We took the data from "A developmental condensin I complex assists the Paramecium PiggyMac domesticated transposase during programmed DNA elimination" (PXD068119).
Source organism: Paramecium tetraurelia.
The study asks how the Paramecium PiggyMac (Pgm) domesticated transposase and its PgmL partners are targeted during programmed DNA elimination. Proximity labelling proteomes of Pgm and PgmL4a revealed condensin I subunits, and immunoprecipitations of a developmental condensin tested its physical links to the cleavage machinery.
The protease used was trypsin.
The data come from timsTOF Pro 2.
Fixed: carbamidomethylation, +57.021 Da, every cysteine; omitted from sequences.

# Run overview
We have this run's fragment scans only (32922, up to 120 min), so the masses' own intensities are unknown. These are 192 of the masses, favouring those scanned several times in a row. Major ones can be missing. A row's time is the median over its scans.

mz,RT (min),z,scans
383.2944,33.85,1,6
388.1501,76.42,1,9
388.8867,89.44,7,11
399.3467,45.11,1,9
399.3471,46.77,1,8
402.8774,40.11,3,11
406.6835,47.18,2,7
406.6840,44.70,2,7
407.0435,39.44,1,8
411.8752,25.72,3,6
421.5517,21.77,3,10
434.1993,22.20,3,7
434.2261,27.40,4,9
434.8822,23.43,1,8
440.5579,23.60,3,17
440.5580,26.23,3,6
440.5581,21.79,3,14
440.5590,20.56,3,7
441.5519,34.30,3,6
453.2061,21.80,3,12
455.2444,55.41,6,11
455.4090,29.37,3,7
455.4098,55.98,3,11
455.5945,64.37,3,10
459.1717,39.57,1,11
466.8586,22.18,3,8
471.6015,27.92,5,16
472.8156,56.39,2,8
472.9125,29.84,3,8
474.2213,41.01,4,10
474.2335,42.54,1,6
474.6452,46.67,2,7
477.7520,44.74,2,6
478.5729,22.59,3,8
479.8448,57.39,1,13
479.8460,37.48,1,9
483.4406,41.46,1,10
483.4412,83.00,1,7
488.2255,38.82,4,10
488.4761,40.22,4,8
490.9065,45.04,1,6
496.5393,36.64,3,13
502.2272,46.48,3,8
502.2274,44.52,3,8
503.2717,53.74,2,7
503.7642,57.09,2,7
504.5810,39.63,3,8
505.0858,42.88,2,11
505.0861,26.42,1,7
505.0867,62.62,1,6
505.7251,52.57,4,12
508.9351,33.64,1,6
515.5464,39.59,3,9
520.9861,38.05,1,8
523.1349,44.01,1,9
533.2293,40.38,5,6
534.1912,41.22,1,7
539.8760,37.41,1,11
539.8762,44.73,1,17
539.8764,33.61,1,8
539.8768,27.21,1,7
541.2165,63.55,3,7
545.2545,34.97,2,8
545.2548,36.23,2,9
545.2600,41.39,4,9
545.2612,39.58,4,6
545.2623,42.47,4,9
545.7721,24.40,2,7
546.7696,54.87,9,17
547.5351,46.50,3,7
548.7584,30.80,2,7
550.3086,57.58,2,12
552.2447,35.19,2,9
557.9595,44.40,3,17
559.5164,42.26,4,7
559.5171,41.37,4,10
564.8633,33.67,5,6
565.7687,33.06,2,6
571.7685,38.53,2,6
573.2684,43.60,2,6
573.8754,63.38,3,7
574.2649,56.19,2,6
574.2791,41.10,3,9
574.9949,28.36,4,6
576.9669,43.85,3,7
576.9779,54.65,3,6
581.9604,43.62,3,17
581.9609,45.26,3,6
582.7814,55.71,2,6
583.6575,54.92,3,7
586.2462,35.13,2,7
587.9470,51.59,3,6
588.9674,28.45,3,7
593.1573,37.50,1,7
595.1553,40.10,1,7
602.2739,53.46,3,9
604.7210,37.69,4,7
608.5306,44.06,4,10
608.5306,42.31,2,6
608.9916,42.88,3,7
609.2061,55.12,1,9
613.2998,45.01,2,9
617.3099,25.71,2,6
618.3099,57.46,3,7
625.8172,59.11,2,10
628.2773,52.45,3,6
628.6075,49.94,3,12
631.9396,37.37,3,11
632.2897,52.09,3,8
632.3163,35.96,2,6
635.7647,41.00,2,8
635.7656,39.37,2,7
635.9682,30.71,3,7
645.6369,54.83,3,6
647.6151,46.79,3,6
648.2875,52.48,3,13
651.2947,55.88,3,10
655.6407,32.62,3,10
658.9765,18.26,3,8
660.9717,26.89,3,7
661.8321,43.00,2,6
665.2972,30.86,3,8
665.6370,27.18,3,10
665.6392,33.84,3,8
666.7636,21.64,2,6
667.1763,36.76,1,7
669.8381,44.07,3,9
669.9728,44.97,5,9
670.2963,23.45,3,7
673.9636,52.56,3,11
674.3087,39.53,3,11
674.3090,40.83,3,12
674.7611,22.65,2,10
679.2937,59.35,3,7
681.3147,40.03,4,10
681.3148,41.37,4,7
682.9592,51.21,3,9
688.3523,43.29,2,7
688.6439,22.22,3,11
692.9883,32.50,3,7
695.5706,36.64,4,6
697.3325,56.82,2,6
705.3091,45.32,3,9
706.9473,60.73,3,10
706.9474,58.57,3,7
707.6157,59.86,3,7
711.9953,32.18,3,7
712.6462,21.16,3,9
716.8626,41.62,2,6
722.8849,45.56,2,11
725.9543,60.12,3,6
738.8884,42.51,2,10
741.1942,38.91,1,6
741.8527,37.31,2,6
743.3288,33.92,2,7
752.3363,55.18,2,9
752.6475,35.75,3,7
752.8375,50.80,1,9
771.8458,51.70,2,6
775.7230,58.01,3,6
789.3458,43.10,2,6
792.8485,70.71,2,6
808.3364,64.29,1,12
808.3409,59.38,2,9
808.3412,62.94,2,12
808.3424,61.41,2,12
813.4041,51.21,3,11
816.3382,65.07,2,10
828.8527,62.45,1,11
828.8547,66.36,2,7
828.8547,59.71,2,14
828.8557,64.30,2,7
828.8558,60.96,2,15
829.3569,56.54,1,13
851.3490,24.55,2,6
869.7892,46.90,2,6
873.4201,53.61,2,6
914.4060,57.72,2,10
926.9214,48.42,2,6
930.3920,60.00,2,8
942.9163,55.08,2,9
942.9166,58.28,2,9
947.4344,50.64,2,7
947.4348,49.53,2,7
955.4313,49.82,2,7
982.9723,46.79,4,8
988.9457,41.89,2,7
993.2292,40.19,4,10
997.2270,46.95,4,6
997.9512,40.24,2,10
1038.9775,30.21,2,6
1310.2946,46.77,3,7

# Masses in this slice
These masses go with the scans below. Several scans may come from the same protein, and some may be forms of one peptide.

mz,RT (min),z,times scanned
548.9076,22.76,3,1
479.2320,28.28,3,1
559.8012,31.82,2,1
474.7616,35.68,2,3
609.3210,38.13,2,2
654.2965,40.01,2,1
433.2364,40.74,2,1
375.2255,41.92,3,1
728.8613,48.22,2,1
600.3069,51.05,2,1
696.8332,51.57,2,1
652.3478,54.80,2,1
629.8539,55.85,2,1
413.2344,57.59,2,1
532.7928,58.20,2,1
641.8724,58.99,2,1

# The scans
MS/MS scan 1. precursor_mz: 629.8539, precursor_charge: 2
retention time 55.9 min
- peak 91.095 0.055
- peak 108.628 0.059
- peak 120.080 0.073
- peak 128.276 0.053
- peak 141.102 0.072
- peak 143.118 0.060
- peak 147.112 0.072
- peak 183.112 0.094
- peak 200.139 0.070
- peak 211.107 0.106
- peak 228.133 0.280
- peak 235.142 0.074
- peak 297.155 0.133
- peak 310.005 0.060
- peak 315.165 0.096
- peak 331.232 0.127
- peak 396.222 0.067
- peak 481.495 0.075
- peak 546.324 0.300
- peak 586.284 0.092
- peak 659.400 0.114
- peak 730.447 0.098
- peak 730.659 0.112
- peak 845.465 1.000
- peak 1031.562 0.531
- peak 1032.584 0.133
Ion assignments: 147.112 (y1), 331.232 (y3), 546.324 (y5), 659.400 (y6), 730.447 (y7), 845.465 (y8), 1031.562 (y10), 228.133 (b2), 315.165 (b3), 211.107 (b2-17), 297.155 (b3-18), 396.222 (b4-18), 200.139 (a2)
Match: LNSVDALSQALK
How sure: almost certain
Could also be: n/a
Protein: Peptidase C1A papain C-terminal domain-containing protein (GSPATT00015550001, A0DCA5)

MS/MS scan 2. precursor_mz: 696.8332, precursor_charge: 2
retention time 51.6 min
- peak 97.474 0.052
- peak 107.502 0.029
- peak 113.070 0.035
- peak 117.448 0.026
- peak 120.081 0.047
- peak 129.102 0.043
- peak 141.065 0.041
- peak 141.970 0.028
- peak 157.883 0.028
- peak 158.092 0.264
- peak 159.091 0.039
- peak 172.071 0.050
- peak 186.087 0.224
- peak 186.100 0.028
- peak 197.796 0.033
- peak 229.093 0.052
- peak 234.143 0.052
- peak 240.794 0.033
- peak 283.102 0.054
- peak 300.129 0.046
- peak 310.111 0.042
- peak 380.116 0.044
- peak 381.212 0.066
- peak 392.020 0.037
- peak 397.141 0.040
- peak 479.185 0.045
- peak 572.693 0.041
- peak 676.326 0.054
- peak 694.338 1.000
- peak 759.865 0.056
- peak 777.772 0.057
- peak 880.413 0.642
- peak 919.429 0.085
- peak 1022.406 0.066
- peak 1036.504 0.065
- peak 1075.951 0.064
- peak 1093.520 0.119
Ion assignments: 234.143 (y2), 381.212 (y3), 694.338 (y6), 880.413 (y7), 1036.504 (y9), 1093.520 (y10), 186.087 (b2), 300.129 (b3), 129.102 (y1-18), 676.326 (y6-18), 283.102 (b3-17), 397.141 (b5-17), 158.092 (a2), 172.071 (int(NG)), 229.093 (int(NGG)), 120.081 (imm(F)), 159.091 (imm(W))
Match: NANGGVWPTDFSK
How sure: almost certain
Could also be: n/a
Protein: Cytochrome c domain-containing protein (GSPATT00019531001, A0DS10)

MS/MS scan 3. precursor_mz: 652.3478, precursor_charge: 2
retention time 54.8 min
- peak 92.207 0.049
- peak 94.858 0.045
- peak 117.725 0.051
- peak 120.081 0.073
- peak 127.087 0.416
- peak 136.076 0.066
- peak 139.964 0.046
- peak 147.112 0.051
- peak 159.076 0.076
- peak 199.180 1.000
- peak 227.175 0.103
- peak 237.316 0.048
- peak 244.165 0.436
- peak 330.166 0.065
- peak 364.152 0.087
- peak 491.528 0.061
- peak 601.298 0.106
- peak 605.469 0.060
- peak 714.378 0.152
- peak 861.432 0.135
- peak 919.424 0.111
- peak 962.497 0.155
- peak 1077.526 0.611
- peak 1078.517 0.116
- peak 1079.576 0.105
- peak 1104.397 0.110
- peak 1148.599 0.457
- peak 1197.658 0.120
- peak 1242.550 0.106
Ion assignments: 147.112 (y1), 244.165 (y2), 601.298 (y5), 714.378 (y6), 861.432 (y7), 962.497 (y8), 1077.526 (y9), 227.175 (b2), 199.180 (a2), 330.166 (int(LDT)), 364.152 (int(DTF)), 120.081 (imm(F))
Match: LLDTFINQDPK
How sure: almost certain
Could also be: n/a
Protein: Peptidase C1A papain C-terminal domain-containing protein (GSPATT00015550001, A0DCA5)

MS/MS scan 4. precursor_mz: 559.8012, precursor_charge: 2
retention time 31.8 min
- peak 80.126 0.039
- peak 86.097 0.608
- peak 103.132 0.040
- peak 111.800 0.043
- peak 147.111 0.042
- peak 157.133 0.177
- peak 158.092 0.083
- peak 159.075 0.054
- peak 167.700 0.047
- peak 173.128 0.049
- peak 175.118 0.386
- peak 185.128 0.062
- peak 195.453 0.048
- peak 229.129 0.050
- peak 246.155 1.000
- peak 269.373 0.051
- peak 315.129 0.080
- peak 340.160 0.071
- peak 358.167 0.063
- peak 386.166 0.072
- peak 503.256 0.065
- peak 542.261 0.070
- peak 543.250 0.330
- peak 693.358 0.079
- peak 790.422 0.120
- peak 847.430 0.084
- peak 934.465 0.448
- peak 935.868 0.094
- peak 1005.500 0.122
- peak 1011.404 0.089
Ion assignments: 175.118 (y1), 693.358 (y5), 790.422 (y6), 847.430 (y7), 934.465 (y8), 1005.500 (y9), 503.256 (y9^2), 185.128 (b2), 158.092 (y1-17), 157.133 (a2), 159.075 (int(AS)), 86.097 (imm(L/I))
Match: LASGPNLQYR
How sure: highly likely
Could also be: n/a
Protein: Transmembrane protein (GSPATT00039651001, A0DLV2)

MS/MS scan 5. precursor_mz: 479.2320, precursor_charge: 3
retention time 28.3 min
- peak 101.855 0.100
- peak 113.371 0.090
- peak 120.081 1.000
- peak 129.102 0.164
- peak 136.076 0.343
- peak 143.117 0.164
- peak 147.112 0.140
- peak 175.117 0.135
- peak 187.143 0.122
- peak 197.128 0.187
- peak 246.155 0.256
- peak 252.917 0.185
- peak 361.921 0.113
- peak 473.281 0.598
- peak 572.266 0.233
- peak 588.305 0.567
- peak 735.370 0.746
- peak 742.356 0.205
Ion assignments: 175.117 (y1), 246.155 (y2), 473.281 (y4), 588.305 (y5), 735.370 (y6), 572.266 (b5), 120.081 (imm(F))
Match: KEDQAEFDNLAR
How sure: almost certain
Could also be: n/a
Protein: 60S ribosomal protein L7a (GSPATT00009683001, A0CRF1)

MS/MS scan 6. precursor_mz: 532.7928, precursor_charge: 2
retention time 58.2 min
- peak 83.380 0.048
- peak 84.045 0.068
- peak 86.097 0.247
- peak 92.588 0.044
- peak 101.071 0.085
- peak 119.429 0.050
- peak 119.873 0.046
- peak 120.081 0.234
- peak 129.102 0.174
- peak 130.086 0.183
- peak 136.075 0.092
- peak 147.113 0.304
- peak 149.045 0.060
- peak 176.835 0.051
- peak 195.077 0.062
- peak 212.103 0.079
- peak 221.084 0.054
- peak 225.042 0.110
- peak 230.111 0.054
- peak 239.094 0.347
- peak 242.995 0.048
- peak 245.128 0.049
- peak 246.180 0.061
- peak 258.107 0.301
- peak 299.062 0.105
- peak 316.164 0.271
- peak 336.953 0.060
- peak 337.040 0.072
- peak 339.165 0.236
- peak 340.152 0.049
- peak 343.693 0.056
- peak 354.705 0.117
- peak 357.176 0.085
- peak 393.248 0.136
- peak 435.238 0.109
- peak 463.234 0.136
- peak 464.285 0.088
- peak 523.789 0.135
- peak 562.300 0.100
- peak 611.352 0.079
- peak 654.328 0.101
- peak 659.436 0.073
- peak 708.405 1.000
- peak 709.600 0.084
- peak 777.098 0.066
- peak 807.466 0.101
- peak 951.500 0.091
Ion assignments: 147.113 (y1), 246.180 (y2), 393.248 (y3), 464.285 (y4), 611.352 (y5), 708.405 (y6), 354.705 (y6^2), 807.466 (y7), 258.107 (b2), 357.176 (b3), 129.102 (y1-18), 130.086 (y1-17), 339.165 (b3-18), 340.152 (b3-17), 654.328 (b6-18), 101.071 (a1), 230.111 (a2), 523.789 (p-18^2), 245.128 (int(PF)), 316.164 (int(PFA)), 463.234 (int(PFAF)), 562.300 (int(PFAFV)), 84.045 (imm(E-18)), 120.081 (imm(F))
Match: QEVPFAFVK
How sure: almost certain
Could also be: n/a
Protein: 60S ribosomal protein L7a (GSPATT00009683001, A0CRF1)

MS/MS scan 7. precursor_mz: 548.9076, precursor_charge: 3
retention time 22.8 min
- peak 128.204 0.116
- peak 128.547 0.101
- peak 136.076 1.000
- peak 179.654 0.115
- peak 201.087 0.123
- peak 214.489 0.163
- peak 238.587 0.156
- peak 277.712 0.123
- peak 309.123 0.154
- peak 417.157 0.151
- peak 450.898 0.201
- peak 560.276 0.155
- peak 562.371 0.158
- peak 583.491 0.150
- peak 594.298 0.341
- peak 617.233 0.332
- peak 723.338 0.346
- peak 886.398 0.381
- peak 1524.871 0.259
Ion assignments: 594.298 (y4), 723.338 (y5), 886.398 (y6), 201.087 (b2), 617.233 (b5), 417.157 (int(CQQ)), 136.076 (imm(Y))
Match: AECQQAAYEYQQR
How sure: highly likely
Could also be: n/a
Protein: Trichocyst matrix protein (GSPATT00010019001, A0CSI0)

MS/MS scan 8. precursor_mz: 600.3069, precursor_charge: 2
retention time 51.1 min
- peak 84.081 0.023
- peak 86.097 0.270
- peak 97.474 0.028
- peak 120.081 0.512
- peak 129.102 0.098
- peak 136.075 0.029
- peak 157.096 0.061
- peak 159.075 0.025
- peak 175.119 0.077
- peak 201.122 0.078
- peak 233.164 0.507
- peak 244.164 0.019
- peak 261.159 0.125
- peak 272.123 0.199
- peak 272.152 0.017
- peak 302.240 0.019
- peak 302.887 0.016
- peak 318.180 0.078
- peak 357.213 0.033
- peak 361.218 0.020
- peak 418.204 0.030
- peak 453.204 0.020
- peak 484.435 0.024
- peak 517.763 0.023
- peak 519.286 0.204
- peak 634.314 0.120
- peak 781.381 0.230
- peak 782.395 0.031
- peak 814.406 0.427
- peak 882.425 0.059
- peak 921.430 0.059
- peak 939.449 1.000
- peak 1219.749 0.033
Ion assignments: 175.119 (y1), 361.218 (y3), 519.286 (y5), 634.314 (y6), 781.381 (y7), 882.425 (y8), 939.449 (y9), 261.159 (b2), 318.180 (b3), 517.763 (y10-18^2), 233.164 (a2), 159.075 (int(GT)), 86.097 (imm(L/I)), 120.081 (imm(F))
Match: FLGTFDSASVR
How sure: almost certain
Could also be: n/a
Protein: Cytochrome c domain-containing protein (GSPATT00019531001, A0DS10)

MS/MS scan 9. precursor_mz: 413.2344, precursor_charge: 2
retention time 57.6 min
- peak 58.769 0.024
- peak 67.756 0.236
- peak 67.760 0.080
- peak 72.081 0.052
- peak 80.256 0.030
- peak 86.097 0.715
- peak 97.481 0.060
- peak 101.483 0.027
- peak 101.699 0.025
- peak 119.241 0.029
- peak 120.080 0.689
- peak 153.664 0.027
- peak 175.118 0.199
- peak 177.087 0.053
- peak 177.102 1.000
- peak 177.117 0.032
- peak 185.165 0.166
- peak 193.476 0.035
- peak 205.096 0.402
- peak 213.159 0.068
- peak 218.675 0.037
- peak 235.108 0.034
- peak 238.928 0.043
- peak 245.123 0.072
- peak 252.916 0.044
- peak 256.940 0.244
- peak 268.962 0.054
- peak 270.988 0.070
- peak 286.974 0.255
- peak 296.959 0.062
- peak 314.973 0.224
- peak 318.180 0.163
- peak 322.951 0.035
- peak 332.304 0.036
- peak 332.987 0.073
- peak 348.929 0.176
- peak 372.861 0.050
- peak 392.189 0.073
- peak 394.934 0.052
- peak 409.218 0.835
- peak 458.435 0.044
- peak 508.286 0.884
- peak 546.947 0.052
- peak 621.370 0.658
Ion assignments: 175.118 (y1), 409.218 (y3), 508.286 (y4), 621.370 (y5), 205.096 (b2), 318.180 (b3), 245.123 (y2-17), 392.189 (y3-17), 177.102 (a2), 185.165 (int(LV-28)), 213.159 (int(LV)), 235.108 (int(FS)), 72.081 (imm(V)), 86.097 (imm(L/I)), 120.080 (imm(F))
Match: GFLVFSR
How sure: highly likely
Could also be: n/a
Protein: Cytochrome c domain-containing protein (GSPATT00019531001, A0DS10)

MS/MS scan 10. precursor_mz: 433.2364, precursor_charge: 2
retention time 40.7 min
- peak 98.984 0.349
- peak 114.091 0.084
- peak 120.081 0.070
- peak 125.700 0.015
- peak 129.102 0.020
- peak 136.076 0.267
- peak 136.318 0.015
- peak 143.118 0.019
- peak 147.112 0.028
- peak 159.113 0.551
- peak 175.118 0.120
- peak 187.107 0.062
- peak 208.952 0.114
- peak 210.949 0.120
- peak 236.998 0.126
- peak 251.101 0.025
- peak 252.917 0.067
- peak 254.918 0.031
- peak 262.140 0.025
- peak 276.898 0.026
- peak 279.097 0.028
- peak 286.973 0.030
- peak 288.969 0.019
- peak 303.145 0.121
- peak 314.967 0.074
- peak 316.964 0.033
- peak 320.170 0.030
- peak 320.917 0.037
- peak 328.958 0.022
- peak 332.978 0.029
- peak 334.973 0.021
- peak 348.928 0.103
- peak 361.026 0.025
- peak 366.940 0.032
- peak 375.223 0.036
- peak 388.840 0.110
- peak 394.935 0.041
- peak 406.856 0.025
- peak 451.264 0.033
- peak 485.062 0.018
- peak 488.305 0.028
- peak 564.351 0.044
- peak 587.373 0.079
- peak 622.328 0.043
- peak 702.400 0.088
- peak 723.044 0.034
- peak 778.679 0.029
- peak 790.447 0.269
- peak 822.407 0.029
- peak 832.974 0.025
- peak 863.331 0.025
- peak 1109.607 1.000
Ion assignments: 147.112 (y1), 262.140 (y2), 375.223 (y3), 488.305 (y4), 587.373 (y5), 702.400 (y6), 279.097 (b2), 129.102 (y1-18), 251.101 (a2), 136.076 (imm(Y))
Match: YDVLLDK
How sure: highly likely
Could also be: n/a
Protein: Cytochrome c domain-containing protein (GSPATT00019531001, A0DS10)

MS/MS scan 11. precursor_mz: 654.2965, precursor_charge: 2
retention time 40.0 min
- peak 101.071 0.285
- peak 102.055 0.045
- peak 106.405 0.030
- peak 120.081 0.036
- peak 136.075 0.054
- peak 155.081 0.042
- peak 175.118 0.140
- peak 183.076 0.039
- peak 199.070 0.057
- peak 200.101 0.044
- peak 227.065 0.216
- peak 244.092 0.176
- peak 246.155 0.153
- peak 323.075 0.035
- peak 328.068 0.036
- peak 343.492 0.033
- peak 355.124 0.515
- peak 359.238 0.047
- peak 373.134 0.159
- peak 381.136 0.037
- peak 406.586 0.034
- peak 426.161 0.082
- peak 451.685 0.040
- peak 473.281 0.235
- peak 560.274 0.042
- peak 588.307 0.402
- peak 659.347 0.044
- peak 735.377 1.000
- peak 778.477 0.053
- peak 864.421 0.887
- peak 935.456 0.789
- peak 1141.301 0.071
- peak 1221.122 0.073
Relative to scan 5, the neutral mass is about 128.10 Da lighter. Shared peaks include that scan's y1, y2, y4, y5 and y6.
Ion assignments: 175.118 (y1), 246.155 (y2), 359.238 (y3), 473.281 (y4), 588.307 (y5), 735.377 (y6), 864.421 (y7), 935.456 (y8), 373.134 (b3), 227.065 (b2-18), 355.124 (b3-18), 426.161 (b4-18), 102.055 (a1), 200.101 (int(QA)), 244.092 (int(DQ)), 101.071 (imm(Q)), 120.081 (imm(F))
Match: EDQAEFDNLAR
How sure: almost certain
Could also be: n/a
Protein: 60S ribosomal protein L7a (GSPATT00009683001, A0CRF1)

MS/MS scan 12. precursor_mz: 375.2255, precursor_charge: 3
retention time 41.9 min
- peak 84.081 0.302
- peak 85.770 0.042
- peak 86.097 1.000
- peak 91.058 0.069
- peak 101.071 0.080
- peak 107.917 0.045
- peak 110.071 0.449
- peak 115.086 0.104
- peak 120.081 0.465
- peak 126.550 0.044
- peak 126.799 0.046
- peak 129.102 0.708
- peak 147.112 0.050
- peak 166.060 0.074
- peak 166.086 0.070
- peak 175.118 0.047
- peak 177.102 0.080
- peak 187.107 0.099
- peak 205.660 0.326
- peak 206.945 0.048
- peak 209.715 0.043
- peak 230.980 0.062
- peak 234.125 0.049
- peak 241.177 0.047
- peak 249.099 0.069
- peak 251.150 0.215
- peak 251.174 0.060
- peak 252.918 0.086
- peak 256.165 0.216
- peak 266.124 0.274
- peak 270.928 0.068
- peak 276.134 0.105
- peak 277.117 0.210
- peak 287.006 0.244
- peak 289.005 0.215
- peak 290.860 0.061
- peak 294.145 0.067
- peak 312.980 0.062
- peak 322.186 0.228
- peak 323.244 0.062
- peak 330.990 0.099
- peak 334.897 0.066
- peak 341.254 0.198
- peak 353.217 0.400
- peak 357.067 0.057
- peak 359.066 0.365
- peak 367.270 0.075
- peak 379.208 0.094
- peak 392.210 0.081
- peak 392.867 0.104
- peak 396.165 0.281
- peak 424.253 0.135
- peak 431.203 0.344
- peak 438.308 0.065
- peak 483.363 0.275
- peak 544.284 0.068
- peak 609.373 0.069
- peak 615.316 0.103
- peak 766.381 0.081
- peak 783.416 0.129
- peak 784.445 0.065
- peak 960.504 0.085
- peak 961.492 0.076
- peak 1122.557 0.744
Ion assignments: 166.086 (y1), 294.145 (y2), 431.203 (y3), 544.284 (y4), 615.316 (y5), 783.416 (y7), 392.210 (y7^2), 341.254 (b3), 438.308 (b4), 276.134 (y2-18), 277.117 (y2-17), 766.381 (y7-17), 323.244 (b3-18), 256.165 (int(AAI)), 322.186 (int(AIH)), 353.217 (int(PAAI)), 379.208 (int(IHQ)), 84.081 (imm(K-17)), 86.097 (imm(L/I)), 101.071 (imm(Q)), 110.071 (imm(H)), 120.081 (imm(F))
Match: IKVPAAIHQF
How sure: almost certain
Could also be: n/a
Protein: 60S ribosomal protein L7a (GSPATT00009683001, A0CRF1)

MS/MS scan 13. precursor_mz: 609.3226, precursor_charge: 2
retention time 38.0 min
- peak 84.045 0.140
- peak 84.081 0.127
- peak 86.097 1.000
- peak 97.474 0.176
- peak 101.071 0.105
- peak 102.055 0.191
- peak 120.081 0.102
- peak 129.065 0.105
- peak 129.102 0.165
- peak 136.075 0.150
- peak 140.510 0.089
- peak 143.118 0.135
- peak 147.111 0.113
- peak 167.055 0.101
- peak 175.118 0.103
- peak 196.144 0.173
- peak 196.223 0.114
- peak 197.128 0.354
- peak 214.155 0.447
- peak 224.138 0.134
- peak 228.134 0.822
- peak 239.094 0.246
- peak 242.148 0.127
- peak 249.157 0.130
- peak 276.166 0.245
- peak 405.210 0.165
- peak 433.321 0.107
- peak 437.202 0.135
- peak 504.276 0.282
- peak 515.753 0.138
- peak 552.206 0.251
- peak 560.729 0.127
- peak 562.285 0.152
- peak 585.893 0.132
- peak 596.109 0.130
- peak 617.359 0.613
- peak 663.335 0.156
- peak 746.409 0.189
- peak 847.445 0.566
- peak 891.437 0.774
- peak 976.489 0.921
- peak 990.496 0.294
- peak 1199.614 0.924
Ion assignments: 175.118 (y1), 276.166 (y2), 405.210 (y3), 504.276 (y4), 617.359 (y5), 746.409 (y6), 847.445 (y7), 976.489 (y8), 242.148 (b2), 224.138 (b2-18), 101.071 (a1), 214.155 (a2), 84.045 (imm(E-18)), 86.097 (imm(L/I)), 102.055 (imm(E))
Match: QIETELVETR
How sure: almost certain
Could also be: n/a
Protein: V-type proton ATPase subunit a (vata9_1, Q3SDB6)

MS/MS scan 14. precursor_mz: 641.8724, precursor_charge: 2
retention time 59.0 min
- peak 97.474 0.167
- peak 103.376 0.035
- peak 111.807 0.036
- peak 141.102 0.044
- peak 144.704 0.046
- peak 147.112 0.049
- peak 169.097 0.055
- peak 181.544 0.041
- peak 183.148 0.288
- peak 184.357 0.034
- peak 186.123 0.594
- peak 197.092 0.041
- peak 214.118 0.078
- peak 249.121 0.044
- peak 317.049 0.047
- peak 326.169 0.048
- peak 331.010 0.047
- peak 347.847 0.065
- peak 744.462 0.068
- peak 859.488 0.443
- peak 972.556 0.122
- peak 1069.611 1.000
Ion assignments: 147.112 (y1), 744.462 (y7), 859.488 (y8), 972.556 (y9), 1069.611 (y10), 214.118 (b2), 197.092 (b2-17), 186.123 (a2), 326.169 (int(PID))
Match: NVPIDLNGTVLK
How sure: highly likely
Could also be: n/a
Protein: Ubiquitin carboxyl-terminal hydrolase (GSPATT00025685001, A0ECD1)

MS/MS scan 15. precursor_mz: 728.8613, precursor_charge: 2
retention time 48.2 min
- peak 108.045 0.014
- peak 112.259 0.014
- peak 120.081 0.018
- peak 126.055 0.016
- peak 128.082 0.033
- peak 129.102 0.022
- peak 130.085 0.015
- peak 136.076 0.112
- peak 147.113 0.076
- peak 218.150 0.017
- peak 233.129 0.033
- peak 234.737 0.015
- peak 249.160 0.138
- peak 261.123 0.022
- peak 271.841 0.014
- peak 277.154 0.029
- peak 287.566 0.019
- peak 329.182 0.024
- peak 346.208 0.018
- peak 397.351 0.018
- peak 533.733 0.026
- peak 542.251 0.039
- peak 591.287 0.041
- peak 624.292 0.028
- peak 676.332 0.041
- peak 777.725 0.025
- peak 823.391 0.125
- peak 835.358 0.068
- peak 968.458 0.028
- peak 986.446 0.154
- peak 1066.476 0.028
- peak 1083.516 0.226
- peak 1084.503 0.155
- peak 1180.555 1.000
Ion assignments: 147.113 (y1), 218.150 (y2), 346.208 (y3), 676.332 (y6), 823.391 (y7), 986.446 (y8), 1083.516 (y9), 542.251 (y9^2), 1180.555 (y10), 277.154 (b2), 129.102 (y1-18), 130.085 (y1-17), 329.182 (y3-17), 968.458 (y8-18), 1066.476 (y9-17), 249.160 (a2), 233.129 (int(YP-28)), 261.123 (int(YP)), 120.081 (imm(F)), 136.076 (imm(Y))
Match: IYPPYFSQDQAK
How sure: almost certain
Could also be: n/a
Protein: Cytochrome c domain-containing protein (GSPATT00019531001, A0DS10)

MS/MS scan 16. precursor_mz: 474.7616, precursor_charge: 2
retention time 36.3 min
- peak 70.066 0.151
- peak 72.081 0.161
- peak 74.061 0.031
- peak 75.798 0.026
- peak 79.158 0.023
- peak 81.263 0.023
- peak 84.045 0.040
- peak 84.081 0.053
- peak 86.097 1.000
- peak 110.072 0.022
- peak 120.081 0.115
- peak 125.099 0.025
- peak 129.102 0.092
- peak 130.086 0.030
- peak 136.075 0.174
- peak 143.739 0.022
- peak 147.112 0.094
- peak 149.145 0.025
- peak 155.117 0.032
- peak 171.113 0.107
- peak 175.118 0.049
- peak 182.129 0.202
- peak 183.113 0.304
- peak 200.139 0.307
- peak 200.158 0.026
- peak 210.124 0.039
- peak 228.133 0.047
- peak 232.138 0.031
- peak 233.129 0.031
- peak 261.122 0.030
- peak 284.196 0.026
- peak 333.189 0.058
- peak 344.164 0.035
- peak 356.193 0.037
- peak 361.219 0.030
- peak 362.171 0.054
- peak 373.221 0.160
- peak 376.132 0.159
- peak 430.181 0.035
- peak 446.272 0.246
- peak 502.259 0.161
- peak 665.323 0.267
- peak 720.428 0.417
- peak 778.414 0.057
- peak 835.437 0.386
Ion assignments: 175.118 (y1), 373.221 (y3), 502.259 (y4), 665.323 (y5), 778.414 (y6), 835.437 (y7), 171.113 (b2), 284.196 (b3), 356.193 (y3-17), 70.066 (imm(P)), 74.061 (imm(T)), 84.045 (imm(E-18)), 86.097 (imm(L/I)), 136.075 (imm(Y))
Match: IGLYEPTR
How sure: almost certain
Could also be: n/a
Protein: Mitochondrial carrier protein (GSPATT00030193001, A0BLZ2)

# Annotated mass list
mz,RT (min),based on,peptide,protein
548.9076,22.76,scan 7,AECQQAAYEYQQR,Trichocyst matrix protein (A0CSI0)
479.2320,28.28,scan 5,KEDQAEFDNLAR,60S ribosomal protein L7a (A0CRF1)
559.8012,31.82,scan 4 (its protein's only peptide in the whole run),LASGPNLQYR,Transmembrane protein (A0DLV2) (rests on one peptide)
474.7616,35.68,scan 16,IGLYEPTR,Mitochondrial carrier protein (A0BLZ2)
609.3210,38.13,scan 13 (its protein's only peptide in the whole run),QIETELVETR,V-type proton ATPase subunit a (Q3SDB6) (rests on one peptide)
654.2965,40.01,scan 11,EDQAEFDNLAR,60S ribosomal protein L7a (A0CRF1)
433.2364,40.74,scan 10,YDVLLDK,Cytochrome c domain-containing protein (A0DS10)
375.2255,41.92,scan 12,IKVPAAIHQF,60S ribosomal protein L7a (A0CRF1)
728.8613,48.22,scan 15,IYPPYFSQDQAK,Cytochrome c domain-containing protein (A0DS10)
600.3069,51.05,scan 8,FLGTFDSASVR,Cytochrome c domain-containing protein (A0DS10)
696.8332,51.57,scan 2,NANGGVWPTDFSK,Cytochrome c domain-containing protein (A0DS10)
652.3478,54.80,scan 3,LLDTFINQDPK,Peptidase C1A papain C-terminal domain-containing protein (A0DCA5)
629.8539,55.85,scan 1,LNSVDALSQALK,Peptidase C1A papain C-terminal domain-containing protein (A0DCA5)
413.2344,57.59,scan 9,GFLVFSR,Cytochrome c domain-containing protein (A0DS10)
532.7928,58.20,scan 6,QEVPFAFVK,60S ribosomal protein L7a (A0CRF1)
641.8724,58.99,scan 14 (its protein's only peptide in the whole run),NVPIDLNGTVLK,Ubiquitin carboxyl-terminal hydrolase (A0ECD1) (rests on one peptide)

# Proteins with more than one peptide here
- Scans 1 and 3: 2 peptides of Peptidase C1A papain C-terminal domain-containing protein (GSPATT00015550001, A0DCA5). These scans cover residues 58-68 and 513-524 of its 603 residues.
- Scans 2, 8, 9, 10 and 15: 5 peptides of Cytochrome c domain-containing protein (GSPATT00019531001, A0DS10). These scans cover residues 59-69, 71-77, 90-96 and 138-162 of its 317 residues.
- Scans 5, 6, 11 and 12: 4 peptides of 60S ribosomal protein L7a (GSPATT00009683001, A0CRF1). These scans cover residues 108-117, 210-218 and 242-253 of its 299 residues.